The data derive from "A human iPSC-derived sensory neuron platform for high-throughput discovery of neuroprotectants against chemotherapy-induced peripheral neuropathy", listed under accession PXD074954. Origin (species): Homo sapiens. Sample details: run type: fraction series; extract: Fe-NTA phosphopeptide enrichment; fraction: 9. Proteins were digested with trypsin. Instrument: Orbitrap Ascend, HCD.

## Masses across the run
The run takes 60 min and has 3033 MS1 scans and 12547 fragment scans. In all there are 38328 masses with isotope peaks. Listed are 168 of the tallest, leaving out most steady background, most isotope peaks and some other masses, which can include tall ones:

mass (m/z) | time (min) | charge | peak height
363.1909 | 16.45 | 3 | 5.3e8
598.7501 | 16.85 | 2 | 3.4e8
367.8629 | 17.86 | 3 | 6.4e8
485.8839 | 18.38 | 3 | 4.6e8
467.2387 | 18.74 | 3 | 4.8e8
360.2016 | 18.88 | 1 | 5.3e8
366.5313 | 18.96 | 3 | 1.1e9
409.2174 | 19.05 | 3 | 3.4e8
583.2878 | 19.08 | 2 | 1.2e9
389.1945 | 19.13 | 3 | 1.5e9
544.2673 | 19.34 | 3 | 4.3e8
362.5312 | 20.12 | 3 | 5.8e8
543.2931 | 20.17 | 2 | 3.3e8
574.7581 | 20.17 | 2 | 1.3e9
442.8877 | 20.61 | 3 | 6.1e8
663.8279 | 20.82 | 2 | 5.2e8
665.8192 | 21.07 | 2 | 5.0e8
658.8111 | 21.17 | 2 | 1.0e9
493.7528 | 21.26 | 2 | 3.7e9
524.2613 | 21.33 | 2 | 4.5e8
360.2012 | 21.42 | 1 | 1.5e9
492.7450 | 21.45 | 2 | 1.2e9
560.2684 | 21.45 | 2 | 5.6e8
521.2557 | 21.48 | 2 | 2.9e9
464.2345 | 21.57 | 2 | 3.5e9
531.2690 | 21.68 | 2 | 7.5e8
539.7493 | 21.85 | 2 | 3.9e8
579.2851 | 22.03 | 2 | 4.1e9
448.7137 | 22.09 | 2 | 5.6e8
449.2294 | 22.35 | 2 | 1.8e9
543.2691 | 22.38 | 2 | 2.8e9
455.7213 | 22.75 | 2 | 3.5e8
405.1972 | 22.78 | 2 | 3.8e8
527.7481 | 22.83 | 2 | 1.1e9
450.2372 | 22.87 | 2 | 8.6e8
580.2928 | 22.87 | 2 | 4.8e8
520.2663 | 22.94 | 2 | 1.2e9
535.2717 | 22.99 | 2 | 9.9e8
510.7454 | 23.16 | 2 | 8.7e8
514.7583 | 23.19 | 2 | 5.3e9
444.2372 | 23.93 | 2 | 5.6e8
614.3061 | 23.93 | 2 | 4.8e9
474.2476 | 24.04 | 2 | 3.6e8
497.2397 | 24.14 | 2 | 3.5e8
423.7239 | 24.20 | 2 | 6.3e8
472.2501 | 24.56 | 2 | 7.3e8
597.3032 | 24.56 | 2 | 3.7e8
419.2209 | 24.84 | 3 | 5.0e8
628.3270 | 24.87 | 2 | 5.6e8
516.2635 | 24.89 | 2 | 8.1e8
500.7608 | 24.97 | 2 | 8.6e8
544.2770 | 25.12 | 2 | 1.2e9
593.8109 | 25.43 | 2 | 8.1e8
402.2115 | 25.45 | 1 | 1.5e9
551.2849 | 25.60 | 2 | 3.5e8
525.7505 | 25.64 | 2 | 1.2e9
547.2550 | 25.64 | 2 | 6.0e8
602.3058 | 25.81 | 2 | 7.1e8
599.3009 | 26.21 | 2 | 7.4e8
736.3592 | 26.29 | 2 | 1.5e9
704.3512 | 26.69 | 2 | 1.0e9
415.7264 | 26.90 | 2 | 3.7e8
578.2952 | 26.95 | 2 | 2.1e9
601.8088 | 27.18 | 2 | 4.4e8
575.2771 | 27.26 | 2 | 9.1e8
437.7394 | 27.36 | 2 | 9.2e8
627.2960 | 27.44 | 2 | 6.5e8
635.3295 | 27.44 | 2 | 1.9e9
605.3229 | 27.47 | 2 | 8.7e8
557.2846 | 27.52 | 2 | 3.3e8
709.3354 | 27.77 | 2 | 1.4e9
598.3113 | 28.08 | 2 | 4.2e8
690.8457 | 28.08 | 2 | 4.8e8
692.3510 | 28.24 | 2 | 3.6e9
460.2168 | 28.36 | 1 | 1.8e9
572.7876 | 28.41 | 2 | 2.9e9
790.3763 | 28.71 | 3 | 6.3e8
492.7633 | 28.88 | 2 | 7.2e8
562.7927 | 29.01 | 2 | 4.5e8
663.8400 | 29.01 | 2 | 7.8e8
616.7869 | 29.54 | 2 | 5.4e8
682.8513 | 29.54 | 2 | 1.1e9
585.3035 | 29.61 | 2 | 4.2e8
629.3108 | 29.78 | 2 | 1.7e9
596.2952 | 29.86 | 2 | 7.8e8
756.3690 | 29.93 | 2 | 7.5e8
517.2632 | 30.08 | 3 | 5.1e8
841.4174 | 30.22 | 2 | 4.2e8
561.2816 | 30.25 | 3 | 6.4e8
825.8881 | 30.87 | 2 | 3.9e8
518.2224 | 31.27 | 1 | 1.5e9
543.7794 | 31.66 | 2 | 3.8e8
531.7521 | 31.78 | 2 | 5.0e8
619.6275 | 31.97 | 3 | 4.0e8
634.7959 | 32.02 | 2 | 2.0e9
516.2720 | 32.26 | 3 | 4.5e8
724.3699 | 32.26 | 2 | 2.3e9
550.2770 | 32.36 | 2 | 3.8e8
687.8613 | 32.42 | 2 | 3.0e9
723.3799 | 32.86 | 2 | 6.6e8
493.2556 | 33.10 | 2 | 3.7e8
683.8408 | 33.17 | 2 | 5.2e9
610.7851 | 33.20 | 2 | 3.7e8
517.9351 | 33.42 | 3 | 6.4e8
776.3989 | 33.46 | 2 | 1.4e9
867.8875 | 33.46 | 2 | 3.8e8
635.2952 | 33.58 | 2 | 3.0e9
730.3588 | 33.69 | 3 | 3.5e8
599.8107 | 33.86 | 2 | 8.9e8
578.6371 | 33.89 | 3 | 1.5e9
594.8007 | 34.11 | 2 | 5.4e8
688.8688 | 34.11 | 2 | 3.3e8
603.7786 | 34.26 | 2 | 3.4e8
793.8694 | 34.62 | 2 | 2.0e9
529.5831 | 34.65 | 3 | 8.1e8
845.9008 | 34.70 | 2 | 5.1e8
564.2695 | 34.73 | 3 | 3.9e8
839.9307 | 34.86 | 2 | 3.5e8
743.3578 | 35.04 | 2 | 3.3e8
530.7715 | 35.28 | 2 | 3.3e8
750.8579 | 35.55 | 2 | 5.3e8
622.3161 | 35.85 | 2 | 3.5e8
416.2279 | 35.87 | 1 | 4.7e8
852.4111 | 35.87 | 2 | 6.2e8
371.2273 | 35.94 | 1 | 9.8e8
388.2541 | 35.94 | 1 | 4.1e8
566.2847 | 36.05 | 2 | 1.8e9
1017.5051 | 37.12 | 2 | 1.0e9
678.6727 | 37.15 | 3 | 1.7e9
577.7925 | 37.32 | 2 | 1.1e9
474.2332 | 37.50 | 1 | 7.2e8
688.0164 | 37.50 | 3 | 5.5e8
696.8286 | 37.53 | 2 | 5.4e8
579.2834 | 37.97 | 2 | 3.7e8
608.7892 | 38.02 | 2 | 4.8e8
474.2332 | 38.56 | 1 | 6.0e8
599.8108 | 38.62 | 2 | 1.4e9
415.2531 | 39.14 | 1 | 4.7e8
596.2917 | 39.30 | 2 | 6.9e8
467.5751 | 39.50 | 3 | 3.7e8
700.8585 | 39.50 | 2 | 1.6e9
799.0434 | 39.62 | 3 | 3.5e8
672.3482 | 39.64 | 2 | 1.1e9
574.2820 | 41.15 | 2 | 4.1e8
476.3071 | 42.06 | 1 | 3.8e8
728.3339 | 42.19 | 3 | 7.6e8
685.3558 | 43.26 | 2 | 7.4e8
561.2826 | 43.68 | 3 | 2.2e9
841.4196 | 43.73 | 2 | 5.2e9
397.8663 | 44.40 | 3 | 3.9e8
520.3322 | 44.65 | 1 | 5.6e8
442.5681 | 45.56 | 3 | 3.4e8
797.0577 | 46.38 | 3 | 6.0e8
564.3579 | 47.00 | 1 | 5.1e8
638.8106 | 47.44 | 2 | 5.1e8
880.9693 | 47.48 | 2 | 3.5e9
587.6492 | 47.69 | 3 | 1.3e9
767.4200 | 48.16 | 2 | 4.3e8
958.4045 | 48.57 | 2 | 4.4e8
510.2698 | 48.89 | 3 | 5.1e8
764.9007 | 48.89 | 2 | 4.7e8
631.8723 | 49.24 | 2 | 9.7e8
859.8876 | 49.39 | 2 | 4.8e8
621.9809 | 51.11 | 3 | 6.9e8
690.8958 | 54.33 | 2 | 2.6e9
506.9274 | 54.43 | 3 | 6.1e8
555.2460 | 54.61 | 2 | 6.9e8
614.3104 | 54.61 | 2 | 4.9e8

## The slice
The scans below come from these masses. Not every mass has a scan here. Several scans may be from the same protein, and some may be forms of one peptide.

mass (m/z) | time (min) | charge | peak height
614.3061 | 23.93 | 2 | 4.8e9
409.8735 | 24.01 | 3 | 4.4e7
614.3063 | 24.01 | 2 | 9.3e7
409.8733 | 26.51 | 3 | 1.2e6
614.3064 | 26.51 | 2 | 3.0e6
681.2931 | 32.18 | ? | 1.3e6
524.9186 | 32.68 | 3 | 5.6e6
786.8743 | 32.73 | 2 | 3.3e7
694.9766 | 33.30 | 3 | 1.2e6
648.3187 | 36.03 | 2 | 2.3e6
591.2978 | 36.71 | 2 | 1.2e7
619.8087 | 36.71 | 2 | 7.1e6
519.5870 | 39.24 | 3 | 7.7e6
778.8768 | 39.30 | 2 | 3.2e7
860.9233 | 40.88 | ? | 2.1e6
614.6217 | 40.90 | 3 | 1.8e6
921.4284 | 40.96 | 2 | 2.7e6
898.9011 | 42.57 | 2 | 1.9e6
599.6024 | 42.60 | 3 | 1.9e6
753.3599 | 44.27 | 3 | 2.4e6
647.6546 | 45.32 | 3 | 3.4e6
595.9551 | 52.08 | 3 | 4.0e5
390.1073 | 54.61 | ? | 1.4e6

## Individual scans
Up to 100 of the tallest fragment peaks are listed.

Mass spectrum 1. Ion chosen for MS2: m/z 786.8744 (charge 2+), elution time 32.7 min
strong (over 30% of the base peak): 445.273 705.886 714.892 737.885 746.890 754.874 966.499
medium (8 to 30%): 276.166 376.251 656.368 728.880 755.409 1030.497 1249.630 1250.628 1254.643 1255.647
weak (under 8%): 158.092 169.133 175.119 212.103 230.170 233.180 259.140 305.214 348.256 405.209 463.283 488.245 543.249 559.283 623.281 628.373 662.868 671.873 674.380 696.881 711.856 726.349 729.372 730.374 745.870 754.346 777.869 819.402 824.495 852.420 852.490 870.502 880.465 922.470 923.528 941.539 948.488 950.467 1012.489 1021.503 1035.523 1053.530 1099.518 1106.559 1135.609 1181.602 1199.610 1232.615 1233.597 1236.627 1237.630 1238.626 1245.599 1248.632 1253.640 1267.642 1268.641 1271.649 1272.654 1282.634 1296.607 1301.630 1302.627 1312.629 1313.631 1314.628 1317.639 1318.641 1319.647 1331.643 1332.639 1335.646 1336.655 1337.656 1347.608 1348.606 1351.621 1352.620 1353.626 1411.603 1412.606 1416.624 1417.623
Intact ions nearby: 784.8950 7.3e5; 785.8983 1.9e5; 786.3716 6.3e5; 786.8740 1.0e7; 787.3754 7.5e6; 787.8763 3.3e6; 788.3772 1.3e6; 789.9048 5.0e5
Hits:
1) [+304.2071]-AS[+79.9663]PNPVAM[+15.9949]ETR | near certain, 99%
Ion assignments: 158.092 y1-NH3, 175.119 y1, 259.140 y2-NH3, 276.166 y2, 305.214 cleaved tag, 348.256 a1, 376.251 b1, 405.209 y3, 445.273 b2-H3PO4, 488.245 y4-CH4SO, 543.249 b2, 559.283 y5-CH4SO, 623.281 y5, 656.368 b4-H3PO4, 726.349 a4, 737.885 precursor-H3PO4++, 754.346 b4, 754.874 precursor-CH4SO++, 755.409 y7-CH4SO, 777.869 precursor-H2O++, 819.402 y7, 852.490 b6-H3PO4, 922.470 a6, 923.528 b7-H3PO4, 950.467 b6, 966.499 y9-CH4SO, 1012.489 y9-H2O, 1021.503 b7, 1030.497 y9, 1099.518 y10-H3PO4, 1199.610 b9-H3PO4

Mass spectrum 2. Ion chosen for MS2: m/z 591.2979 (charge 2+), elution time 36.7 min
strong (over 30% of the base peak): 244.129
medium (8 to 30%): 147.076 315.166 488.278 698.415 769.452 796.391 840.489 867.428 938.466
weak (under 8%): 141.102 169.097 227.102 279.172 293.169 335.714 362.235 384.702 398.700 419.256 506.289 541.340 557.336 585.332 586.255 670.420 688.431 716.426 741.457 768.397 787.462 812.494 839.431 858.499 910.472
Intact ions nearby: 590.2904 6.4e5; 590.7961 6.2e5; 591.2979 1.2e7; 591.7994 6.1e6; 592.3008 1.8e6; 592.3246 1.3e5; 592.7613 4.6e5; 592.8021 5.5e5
Hits:
1) [+304.2071]-GGS[+79.9663]PLAAPQ | near certain, 99%
Ion assignments: 141.102 int. AP-CO, 147.076 y1, 169.097 int. AP, 227.102 y2-NH3, 244.129 y2, 315.166 y3, 362.235 b1, 419.256 b2, 488.278 b3-H3PO4, 585.332 b4-H3PO4, 586.255 b3, 698.415 b5-H3PO4, 768.397 a5, 769.452 b6-H3PO4, 796.391 b5, 839.431 a6, 840.489 b7-H3PO4, 867.428 b6, 910.472 a7, 938.466 b7

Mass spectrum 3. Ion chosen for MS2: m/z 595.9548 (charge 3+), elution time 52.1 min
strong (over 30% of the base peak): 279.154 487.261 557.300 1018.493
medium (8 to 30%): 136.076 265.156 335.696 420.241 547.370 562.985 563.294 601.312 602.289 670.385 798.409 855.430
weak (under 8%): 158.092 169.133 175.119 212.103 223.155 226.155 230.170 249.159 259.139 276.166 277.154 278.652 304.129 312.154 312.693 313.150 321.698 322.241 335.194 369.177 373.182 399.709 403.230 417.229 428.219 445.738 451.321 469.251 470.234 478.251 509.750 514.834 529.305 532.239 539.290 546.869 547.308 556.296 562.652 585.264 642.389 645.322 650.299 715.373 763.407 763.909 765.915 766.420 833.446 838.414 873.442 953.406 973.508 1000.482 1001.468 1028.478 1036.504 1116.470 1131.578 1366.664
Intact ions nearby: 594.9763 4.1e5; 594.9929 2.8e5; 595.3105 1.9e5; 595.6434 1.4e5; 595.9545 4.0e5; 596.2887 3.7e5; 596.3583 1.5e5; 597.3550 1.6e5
Hits:
1) [+304.2071]-DHLYGT[+79.9663]LDPNTR | near certain, 99%
Ion assignments: 136.076 Y immonium, 158.092 y1-NH3, 175.119 y1, 212.103 int. PN, 249.159 int. LY-CO, 259.139 y2-NH3, 276.166 y2, 277.154 int. LY, 279.154 b2++, 313.150 int. PNT, 335.696 b3++, 373.182 y3-NH3, 399.709 y7-H3PO4++, 417.229 b4++, 420.241 b1, 428.219 y8-H3PO4++, 445.738 b5++, 469.251 y4-H2O, 470.234 y4-NH3, 487.261 y4, 509.750 y9-H3PO4++, 529.305 a2, 539.290 b2-H2O, 557.300 b2, 563.294 precursor-H3PO4+++, 585.264 y5-NH3, 601.312 b8-H3PO4++, 602.289 y5, 642.389 a3, 650.299 b8++, 670.385 b3, 715.373 y6, 798.409 y7-H3PO4, 833.446 b4, 855.430 y8-H3PO4, 953.406 y8, 973.508 b6-H3PO4, 1018.493 y9-H3PO4, 1116.470 y9, 1131.578 y10-H3PO4

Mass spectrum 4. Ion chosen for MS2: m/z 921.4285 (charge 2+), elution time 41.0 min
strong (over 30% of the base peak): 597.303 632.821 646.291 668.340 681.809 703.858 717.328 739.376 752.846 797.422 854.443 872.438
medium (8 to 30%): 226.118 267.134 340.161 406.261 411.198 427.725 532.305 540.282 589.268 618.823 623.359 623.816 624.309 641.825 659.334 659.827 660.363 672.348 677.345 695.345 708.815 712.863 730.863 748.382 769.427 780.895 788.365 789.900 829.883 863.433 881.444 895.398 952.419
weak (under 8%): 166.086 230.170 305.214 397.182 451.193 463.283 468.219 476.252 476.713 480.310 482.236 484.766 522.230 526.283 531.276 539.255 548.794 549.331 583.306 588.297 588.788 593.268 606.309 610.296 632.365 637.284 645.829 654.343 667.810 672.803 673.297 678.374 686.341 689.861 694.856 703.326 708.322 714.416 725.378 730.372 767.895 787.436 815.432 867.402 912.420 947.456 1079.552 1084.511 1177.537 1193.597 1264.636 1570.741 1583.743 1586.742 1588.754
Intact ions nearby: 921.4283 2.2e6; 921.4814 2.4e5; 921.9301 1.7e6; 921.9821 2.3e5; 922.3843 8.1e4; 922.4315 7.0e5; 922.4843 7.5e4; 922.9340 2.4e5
Hits:
1) [+304.2071]-TGS[+79.9663]QHGPQNAAAATF | near certain, 99%
Ion assignments: 166.086 y1, 226.118 int. PQ, 267.134 y2, 305.214 cleaved tag, 340.161 int. PQN, 397.182 int. GPQN, 406.261 b1, 411.198 int. PQNA, 463.283 b2, 476.252 b7-H3PO4++, 482.236 int. PQNAA, 532.305 b3-H3PO4, 540.282 b8-H3PO4++, 589.268 b8++, 597.303 b9-H3PO4++, 632.821 b10-H3PO4++, 637.284 b9-H2O++, 646.291 b9++, 660.363 b4-H3PO4, 668.340 b11-H3PO4++, 672.803 b10-H2O++, 673.297 b10-NH3++, 681.809 b10++, 703.858 b12-H3PO4++, 708.322 b11-H2O++, 708.815 b11-NH3++, 717.328 b11++, 739.376 b13-H3PO4++, 752.846 b12++, 788.365 b13++, 789.900 b14-H3PO4++, 797.422 b5-H3PO4, 829.883 b14-H2O++, 854.443 b6-H3PO4, 867.402 a5, 872.438 precursor-H3PO4++, 895.398 b5, 912.420 precursor-H2O++, 947.456 y10, 952.419 b6, 1079.552 b8-H3PO4, 1084.511 y11, 1177.537 b8, 1193.597 b9-H3PO4, 1264.636 b10-H3PO4

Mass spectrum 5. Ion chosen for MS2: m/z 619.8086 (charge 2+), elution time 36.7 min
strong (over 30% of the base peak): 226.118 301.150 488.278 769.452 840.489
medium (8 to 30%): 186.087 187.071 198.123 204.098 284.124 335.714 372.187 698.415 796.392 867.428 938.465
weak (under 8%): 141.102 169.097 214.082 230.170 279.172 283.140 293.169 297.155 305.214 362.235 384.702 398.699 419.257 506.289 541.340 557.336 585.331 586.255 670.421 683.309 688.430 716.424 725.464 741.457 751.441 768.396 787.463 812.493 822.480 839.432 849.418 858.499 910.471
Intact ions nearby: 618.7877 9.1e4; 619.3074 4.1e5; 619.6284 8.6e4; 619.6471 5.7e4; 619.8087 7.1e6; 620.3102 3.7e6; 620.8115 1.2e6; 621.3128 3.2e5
Compared with scan 2, the neutral mass is about 57.02 Da heavier. The two peak together, so the shorter may have broken off the longer in the ion source. The peaks in common include scan 2's b1, b2, b3, b5, b6 and b7. Shifted by that mass: scan 2's y1 to 204.098 (y2 here), y2 to 301.150 (y3 here), y3 to 372.187 (y4 here).
Hits:
1) [+304.2071]-GGS[+79.9663]PLAAPQG | near certain, 99%
Ion assignments: 141.102 int. AP-CO, 169.097 int. AP, 186.087 y2-H2O, 187.071 y2-NH3, 198.123 int. PQ-CO, 204.098 y2, 226.118 int. PQ, 283.140 y3-H2O, 284.124 y3-NH3, 297.155 int. APQ, 301.150 y3, 305.214 cleaved tag, 362.235 b1, 372.187 y4, 419.257 b2, 488.278 b3-H3PO4, 585.331 b4-H3PO4, 586.255 b3, 683.309 b4, 698.415 b5-H3PO4, 768.396 a5, 769.452 b6-H3PO4, 796.392 b5, 839.432 a6, 840.489 b7-H3PO4, 849.418 b6-H2O, 867.428 b6, 910.471 a7, 938.465 b7

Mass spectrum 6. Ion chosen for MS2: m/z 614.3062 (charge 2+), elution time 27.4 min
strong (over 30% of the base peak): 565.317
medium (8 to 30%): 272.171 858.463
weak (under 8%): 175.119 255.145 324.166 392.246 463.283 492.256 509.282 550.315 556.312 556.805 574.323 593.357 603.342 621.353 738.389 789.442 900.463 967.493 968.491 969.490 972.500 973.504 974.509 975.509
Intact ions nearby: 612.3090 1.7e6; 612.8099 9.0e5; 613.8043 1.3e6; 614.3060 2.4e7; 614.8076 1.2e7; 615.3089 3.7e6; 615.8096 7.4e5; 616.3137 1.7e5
Hits:
1) [+304.2071]-SASAPAS[+79.9663]PR | near certain, 99%
Ion assignments: 175.119 y1, 255.145 y2-NH3, 272.171 y2, 392.246 b1, 463.283 b2, 509.282 y5-H3PO4, 550.315 b3, 565.317 precursor-H3PO4++, 593.357 a4, 603.342 b4-H2O, 621.353 b4, 738.389 y8-H3PO4, 789.442 b6, 858.463 b7-H3PO4

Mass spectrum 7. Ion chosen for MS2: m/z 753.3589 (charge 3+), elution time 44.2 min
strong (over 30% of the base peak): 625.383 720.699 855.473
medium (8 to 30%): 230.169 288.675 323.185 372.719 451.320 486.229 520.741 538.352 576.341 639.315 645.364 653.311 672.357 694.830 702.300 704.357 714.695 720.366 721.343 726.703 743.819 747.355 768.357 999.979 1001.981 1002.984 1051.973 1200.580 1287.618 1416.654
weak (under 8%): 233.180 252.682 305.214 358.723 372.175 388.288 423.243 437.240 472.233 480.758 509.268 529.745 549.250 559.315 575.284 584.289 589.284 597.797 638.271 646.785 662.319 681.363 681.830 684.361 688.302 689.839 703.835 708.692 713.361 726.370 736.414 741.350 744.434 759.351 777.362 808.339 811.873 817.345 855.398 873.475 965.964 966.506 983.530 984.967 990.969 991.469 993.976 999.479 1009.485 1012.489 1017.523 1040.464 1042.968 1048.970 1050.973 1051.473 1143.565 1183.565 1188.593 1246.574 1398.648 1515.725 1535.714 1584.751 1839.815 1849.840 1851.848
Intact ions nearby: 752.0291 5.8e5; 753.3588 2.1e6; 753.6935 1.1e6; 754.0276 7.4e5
Hits:
1) [+304.2071]-RDS[+79.9663]VESGC[+57.0215]QTESSK[+304.2071] | near certain, 99%
Ion assignments: 288.675 b2++, 305.214 cleaved tag, 323.185 b3-H3PO4++, 372.175 b3++, 372.719 b4-H3PO4++, 437.240 b5-H3PO4++, 451.320 y1, 480.758 b6-H3PO4++, 486.229 b5++, 509.268 b7-H3PO4++, 520.741 b6-H2O++, 529.745 b6++, 538.352 y2, 549.250 b7-H2O++, 559.315 b2-NH3, 576.341 b2, 589.284 b8-H3PO4++, 625.383 y3, 638.271 b8++, 645.364 b3-H3PO4, 653.311 b9-H3PO4++, 702.300 b9++, 703.835 b10-H3PO4++, 720.699 precursor-H3PO4+++, 736.414 y4-H2O, 743.819 b10-H2O++, 744.434 b4-H3PO4, 747.355 precursor-H2O+++, 768.357 b11-H3PO4++, 808.339 b11-H2O++, 811.873 b12-H3PO4++, 817.345 b11++, 855.473 y5, 873.475 b5-H3PO4, 966.506 y6-NH3, 983.530 y6, 1017.523 b7-H3PO4, 1040.464 b6-H2O, 1143.565 y7, 1183.565 y8-NH3, 1200.580 y8, 1287.618 y9, 1398.648 y10-H2O, 1416.654 y10, 1515.725 y11, 1535.714 b11-H3PO4, 1584.751 y12-H3PO4

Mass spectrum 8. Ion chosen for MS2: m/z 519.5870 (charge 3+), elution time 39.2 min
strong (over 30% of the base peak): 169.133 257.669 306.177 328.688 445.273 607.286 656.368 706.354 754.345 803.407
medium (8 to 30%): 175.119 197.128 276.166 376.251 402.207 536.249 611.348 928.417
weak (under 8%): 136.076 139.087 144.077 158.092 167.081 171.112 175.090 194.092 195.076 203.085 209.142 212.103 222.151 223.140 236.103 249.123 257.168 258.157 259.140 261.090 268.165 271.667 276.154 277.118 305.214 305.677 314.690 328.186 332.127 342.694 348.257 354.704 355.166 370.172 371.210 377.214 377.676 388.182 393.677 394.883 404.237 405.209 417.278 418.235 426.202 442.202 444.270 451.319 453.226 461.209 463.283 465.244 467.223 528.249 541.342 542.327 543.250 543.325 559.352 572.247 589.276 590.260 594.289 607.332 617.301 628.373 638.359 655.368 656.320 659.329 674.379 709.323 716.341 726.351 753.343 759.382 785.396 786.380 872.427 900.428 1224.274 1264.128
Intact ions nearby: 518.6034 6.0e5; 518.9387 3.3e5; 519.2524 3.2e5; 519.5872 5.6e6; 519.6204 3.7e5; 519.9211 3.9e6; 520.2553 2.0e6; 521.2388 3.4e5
Relative to scan 1, this peptide measures about 16.00 Da lighter. The peaks in common include scan 1's b1, b2, b4, y1, y2 and y3. Moved by the same mass: scan 1's y5 to 607.286, y7 to 803.407.
Hits:
1) [+304.2071]-AS[+79.9663]PNPVAMETR | near certain, 99%
Ion assignments: 158.092 y1-NH3, 169.133 int. PV-CO, 171.112 int. VA, 175.090 int. AM-CO, 175.119 y1, 197.128 int. PV, 203.085 int. AM, 212.103 int. PN, 258.157 y2-H2O, 259.140 y2-NH3, 261.090 int. ME, 268.165 int. PVA, 276.166 y2, 305.214 cleaved tag, 332.127 int. AME, 348.257 a1, 376.251 b1, 388.182 y3-NH3, 402.207 y7++, 405.209 y3, 445.273 b2-H3PO4, 528.249 int. PVAME, 536.249 y4, 542.327 b3-H3PO4, 543.250 b2, 589.276 y5-H2O, 590.260 y5-NH3, 607.286 y5, 656.368 b4-H3PO4, 706.354 y6, 726.351 a4, 754.345 b4, 785.396 y7-H2O, 786.380 y7-NH3, 803.407 y7, 900.428 y8-NH3

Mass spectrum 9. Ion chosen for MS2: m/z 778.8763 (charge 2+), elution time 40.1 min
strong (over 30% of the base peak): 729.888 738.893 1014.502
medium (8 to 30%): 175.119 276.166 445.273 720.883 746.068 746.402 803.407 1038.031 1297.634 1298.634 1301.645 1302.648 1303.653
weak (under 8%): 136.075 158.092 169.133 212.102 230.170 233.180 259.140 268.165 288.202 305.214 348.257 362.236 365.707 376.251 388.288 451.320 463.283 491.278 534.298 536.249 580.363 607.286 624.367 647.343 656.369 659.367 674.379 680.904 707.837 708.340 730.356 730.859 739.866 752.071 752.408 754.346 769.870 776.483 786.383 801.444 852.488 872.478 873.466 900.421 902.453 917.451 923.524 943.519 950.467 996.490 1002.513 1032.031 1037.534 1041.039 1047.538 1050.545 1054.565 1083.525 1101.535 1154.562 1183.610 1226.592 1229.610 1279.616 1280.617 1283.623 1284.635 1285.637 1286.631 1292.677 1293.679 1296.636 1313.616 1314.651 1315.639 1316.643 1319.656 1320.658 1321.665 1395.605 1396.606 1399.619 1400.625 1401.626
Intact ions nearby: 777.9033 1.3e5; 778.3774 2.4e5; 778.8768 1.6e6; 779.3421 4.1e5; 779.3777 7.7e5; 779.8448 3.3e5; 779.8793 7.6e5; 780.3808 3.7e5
Same neutral mass as scan 8, at another charge. The peaks in common include scan 8's b1, b4, y1, y2, y4, y5 and y7.
Hits:
1) [+304.2071]-AS[+79.9663]PNPVAMETR | near certain, 99%
Ion assignments: 158.092 y1-NH3, 175.119 y1, 212.102 int. PN, 259.140 y2-NH3, 268.165 int. PVA, 276.166 y2, 305.214 cleaved tag, 348.257 a1, 376.251 b1, 445.273 b2-H3PO4, 536.249 y4, 607.286 y5, 656.369 b4-H3PO4, 729.888 precursor-H3PO4++, 754.346 b4, 769.870 precursor-H2O++, 786.383 y7-NH3, 803.407 y7, 852.488 b6-H3PO4, 900.421 y8-NH3, 917.451 y8, 923.524 b7-H3PO4, 950.467 b6, 996.490 y9-H2O, 1014.502 y9, 1054.565 b8-H3PO4, 1083.525 y10-H3PO4, 1183.610 b9-H3PO4

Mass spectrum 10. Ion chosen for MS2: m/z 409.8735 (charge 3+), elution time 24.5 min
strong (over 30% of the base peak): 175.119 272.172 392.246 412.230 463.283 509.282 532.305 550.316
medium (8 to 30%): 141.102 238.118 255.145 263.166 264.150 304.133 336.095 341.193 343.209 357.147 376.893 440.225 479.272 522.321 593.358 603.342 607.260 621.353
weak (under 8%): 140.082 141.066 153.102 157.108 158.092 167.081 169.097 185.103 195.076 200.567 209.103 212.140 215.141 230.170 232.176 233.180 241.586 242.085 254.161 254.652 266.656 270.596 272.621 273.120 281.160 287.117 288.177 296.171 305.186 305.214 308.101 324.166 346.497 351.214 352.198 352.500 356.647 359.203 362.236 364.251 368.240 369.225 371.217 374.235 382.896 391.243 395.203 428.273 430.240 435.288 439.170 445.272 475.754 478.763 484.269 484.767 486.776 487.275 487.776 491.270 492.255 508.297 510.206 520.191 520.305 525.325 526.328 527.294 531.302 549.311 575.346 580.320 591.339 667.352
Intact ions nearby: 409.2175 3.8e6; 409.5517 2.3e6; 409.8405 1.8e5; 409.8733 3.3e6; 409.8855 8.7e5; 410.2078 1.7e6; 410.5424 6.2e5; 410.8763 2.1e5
Same neutral mass as scan 6, at another charge, but 3 min earlier. Shared peaks include scan 6's b1, b2, b3, b4, y1 and y2.
Hits:
1) [+304.2071]-SASAPAS[+79.9663]PR | near certain, 99%
Ion assignments: 141.102 int. AP-CO, 157.108 y1-H2O, 158.092 y1-NH3, 169.097 int. AP, 175.119 y1, 254.161 y2-H2O, 255.145 y2-NH3, 272.172 y2, 304.133 y5++, 305.214 cleaved tag, 336.095 int. PAS[+79.9663], 341.193 y3-H3PO4, 364.251 a1, 392.246 b1, 412.230 y4-H3PO4, 435.288 a2, 439.170 y3, 445.272 b2-H2O, 463.283 b2, 509.282 y5-H3PO4, 510.206 y4, 522.321 a3, 532.305 b3-H2O, 550.316 b3, 580.320 y6-H3PO4, 593.358 a4, 603.342 b4-H2O, 607.260 y5, 621.353 b4, 667.352 y7-H3PO4

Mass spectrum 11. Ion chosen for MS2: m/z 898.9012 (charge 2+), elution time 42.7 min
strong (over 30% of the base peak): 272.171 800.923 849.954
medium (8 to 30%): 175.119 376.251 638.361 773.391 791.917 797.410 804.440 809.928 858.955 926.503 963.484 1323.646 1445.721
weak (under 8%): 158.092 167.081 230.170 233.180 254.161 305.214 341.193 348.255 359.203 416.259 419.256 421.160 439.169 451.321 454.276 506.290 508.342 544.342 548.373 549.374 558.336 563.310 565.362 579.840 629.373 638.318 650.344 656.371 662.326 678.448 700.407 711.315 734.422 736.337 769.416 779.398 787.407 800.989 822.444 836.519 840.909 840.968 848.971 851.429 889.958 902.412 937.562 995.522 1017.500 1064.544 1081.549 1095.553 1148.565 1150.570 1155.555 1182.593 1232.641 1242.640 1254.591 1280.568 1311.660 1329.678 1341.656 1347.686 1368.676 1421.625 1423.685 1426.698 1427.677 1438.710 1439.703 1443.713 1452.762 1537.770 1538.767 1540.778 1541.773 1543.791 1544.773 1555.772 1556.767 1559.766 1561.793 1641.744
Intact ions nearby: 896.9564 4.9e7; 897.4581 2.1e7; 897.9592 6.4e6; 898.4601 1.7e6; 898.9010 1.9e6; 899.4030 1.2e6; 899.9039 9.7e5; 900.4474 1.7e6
Hits:
1) [+304.2071]-NSGSFPS[+79.9663]PSIS[+79.9663]PR | near certain, 99%
Ion assignments: 158.092 y1-NH3, 175.119 y1, 254.161 y2-H2O, 272.171 y2, 305.214 cleaved tag, 341.193 y3-H3PO4, 419.256 b1, 421.160 y3-H2O, 439.169 y3, 454.276 y4-H3PO4, 506.290 b2, 563.310 b3, 638.361 y6-H3PO4, 650.344 b4, 736.337 y6, 769.416 a5, 779.398 b5-H2O, 797.410 b5, 902.412 y8-H3PO4, 963.484 b7-H3PO4, 1280.568 y12-H3PO4

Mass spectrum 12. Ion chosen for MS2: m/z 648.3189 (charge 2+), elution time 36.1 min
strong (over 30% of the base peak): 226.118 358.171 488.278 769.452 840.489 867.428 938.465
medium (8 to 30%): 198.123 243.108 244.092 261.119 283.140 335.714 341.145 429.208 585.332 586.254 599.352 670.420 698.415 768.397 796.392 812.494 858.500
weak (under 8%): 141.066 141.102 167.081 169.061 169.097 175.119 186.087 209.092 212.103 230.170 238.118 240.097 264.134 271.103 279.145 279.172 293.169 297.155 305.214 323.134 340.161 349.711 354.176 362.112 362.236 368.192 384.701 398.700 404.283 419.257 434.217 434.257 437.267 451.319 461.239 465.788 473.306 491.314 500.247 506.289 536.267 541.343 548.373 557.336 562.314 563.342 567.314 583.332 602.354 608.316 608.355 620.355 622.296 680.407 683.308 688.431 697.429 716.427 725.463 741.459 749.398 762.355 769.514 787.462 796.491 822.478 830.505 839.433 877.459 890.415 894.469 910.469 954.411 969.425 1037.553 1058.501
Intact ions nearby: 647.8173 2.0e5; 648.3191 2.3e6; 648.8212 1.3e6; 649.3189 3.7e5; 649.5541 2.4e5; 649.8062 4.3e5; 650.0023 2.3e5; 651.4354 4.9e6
Compared with scan 5, this peptide measures about 57.02 Da heavier. Recurring here: that scan's b1, b2, b3, b4, b5, b6 and b7. Shifted by that mass: scan 5's y2 to 261.119 (y3 here), y3 to 358.171 (y4 here), y4 to 429.208 (y5 here).
Hits:
1) [+304.2071]-GGS[+79.9663]PLAAPQGG | near certain, 99%
Ion assignments: 141.102 int. AP-CO, 169.097 int. AP, 186.087 int. QG, 198.123 int. PQ-CO, 226.118 int. PQ, 243.108 y3-H2O, 244.092 y3-NH3, 261.119 y3, 283.140 int. PQG, 297.155 int. APQ, 305.214 cleaved tag, 340.161 y4-H2O, 341.145 y4-NH3, 354.176 int. APQG, 358.171 y4, 362.236 b1, 368.192 int. AAPQ, 419.257 b2, 429.208 y5, 488.278 b3-H3PO4, 500.247 y6, 585.332 b4-H3PO4, 586.254 b3, 683.308 b4, 698.415 b5-H3PO4, 768.397 a5, 769.452 b6-H3PO4, 796.392 b5, 839.433 a6, 840.489 b7-H3PO4, 867.428 b6, 910.469 a7, 938.465 b7

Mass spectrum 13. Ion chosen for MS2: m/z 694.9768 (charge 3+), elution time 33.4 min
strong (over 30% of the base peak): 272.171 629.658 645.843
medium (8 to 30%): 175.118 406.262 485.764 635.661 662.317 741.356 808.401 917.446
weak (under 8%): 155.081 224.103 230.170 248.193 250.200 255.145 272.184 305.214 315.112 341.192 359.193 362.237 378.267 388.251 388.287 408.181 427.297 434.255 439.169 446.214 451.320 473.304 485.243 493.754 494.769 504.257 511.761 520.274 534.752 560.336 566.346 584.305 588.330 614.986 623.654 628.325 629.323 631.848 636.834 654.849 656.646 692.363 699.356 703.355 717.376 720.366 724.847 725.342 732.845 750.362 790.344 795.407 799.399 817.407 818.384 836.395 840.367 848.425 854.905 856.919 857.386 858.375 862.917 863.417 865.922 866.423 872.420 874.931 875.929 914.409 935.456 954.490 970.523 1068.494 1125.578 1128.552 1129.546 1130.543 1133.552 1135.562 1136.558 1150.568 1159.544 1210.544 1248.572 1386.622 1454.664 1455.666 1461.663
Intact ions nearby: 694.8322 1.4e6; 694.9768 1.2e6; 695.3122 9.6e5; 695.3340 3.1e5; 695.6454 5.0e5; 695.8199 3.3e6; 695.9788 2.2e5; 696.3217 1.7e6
Hits:
1) [+304.2071]-TPGC[+57.0215]QS[+79.9663]PGVGRYS[+79.9663]PR | near certain, 99%
Ion assignments: 175.118 y1, 255.145 y2-NH3, 272.171 y2, 305.214 cleaved tag, 315.112 int. PGC[+57.0215], 341.192 y3-H3PO4, 359.193 y6-H3PO4++, 378.267 a1, 406.262 b1, 408.181 y6++, 439.169 y3, 485.764 y9-H3PO4++, 504.257 y4-H3PO4, 534.752 y9++, 560.336 b3, 662.317 precursor-H3PO4+++, 692.363 b11-H3PO4++, 717.376 y6-H3PO4, 720.366 b4, 790.344 y14-H3PO4++, 848.425 b5, 857.386 b13-H3PO4++, 917.446 b6-H3PO4, 970.523 y9-H3PO4, 1068.494 y9

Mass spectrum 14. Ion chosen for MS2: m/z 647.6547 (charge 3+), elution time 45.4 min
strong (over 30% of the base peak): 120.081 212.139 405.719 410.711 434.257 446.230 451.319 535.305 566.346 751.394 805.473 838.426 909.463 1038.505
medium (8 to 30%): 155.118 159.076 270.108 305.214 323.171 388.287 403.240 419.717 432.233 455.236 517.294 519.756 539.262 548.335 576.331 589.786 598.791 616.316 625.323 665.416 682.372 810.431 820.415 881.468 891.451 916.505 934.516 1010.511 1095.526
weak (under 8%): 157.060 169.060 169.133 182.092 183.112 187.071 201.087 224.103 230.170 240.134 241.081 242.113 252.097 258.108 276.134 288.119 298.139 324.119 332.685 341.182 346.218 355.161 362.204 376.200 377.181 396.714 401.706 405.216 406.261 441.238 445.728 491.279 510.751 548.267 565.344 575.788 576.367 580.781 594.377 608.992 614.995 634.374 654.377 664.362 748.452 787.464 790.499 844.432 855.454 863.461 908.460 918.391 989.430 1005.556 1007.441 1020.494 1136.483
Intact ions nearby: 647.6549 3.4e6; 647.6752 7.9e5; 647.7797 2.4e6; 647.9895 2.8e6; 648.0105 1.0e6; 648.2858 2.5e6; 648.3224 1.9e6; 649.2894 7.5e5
Hits:
1) [+304.2071]-EFTY[+79.9663]IGS[+79.9663]LN[+0.9840]K[+304.2071] | long shot, 35%
Ion assignments: 120.081 F immonium, 305.214 cleaved tag, 403.240 y5-H3PO4++, 406.261 a1, 434.257 b1, 451.319 y1, 548.335 y2-H2O, 566.346 y2, 614.995 precursor-H3PO4+++, 654.377 a3, 664.362 b3-H2O, 682.372 b3, 748.452 y4-H3PO4, 805.473 y5-H3PO4

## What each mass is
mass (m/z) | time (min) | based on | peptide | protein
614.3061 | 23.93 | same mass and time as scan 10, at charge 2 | [+304.2071]-SASAPAS[+79.9663]PR | CTNND2
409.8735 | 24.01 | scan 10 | [+304.2071]-SASAPAS[+79.9663]PR | CTNND2
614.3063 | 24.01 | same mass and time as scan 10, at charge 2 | [+304.2071]-SASAPAS[+79.9663]PR | CTNND2
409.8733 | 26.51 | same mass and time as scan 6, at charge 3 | [+304.2071]-SASAPAS[+79.9663]PR | CTNND2
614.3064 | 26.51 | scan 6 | [+304.2071]-SASAPAS[+79.9663]PR | CTNND2
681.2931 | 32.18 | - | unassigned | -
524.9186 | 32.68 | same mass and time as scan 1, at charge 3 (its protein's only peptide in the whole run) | [+304.2071]-AS[+79.9663]PNPVAM[+15.9949]ETR | SAP130 (rests on one peptide)
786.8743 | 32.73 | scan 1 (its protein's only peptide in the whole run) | [+304.2071]-AS[+79.9663]PNPVAM[+15.9949]ETR | SAP130 (rests on one peptide)
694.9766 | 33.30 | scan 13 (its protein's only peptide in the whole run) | [+304.2071]-TPGC[+57.0215]QS[+79.9663]PGVGRYS[+79.9663]PR | AXIN2 (rests on one peptide)
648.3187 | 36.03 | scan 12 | [+304.2071]-GGS[+79.9663]PLAAPQGG | CTNND2
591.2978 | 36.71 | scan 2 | [+304.2071]-GGS[+79.9663]PLAAPQ | CTNND2
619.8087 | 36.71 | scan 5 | [+304.2071]-GGS[+79.9663]PLAAPQG | CTNND2
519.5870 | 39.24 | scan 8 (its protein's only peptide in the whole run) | [+304.2071]-AS[+79.9663]PNPVAMETR | SAP130 (rests on one peptide)
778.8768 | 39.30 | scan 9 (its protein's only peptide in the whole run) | [+304.2071]-AS[+79.9663]PNPVAMETR | SAP130 (rests on one peptide)
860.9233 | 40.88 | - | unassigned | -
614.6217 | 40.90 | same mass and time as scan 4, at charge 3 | [+304.2071]-TGS[+79.9663]QHGPQNAAAATF | CTNND2
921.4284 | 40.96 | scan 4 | [+304.2071]-TGS[+79.9663]QHGPQNAAAATF | CTNND2
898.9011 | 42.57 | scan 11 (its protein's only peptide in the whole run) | [+304.2071]-NSGSFPS[+79.9663]PSIS[+79.9663]PR | MTUS1 (rests on one peptide)
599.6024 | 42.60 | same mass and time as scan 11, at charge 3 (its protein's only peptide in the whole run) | [+304.2071]-NSGSFPS[+79.9663]PSIS[+79.9663]PR | MTUS1 (rests on one peptide)
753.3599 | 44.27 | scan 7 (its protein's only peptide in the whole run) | [+304.2071]-RDS[+79.9663]VESGC[+57.0215]QTESSK[+304.2071] | NIM1K (rests on one peptide)
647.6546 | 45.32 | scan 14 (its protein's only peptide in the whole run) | [+304.2071]-EFTY[+79.9663]IGS[+79.9663]LN[+0.9840]K[+304.2071] (only a guess) | PRDM2, if the peptide is right (rests on one peptide)
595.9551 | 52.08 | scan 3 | [+304.2071]-DHLYGT[+79.9663]LDPNTR | DYNC1H1
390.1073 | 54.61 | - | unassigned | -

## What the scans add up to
- Scans 2, 4, 5, 6, 10 and 12: 5 peptides of Catenin delta-2 (CTNND2, Q9UQB3). These scans cover residues 265-275, 472-486 and 1070-1078 of its 1225 residues.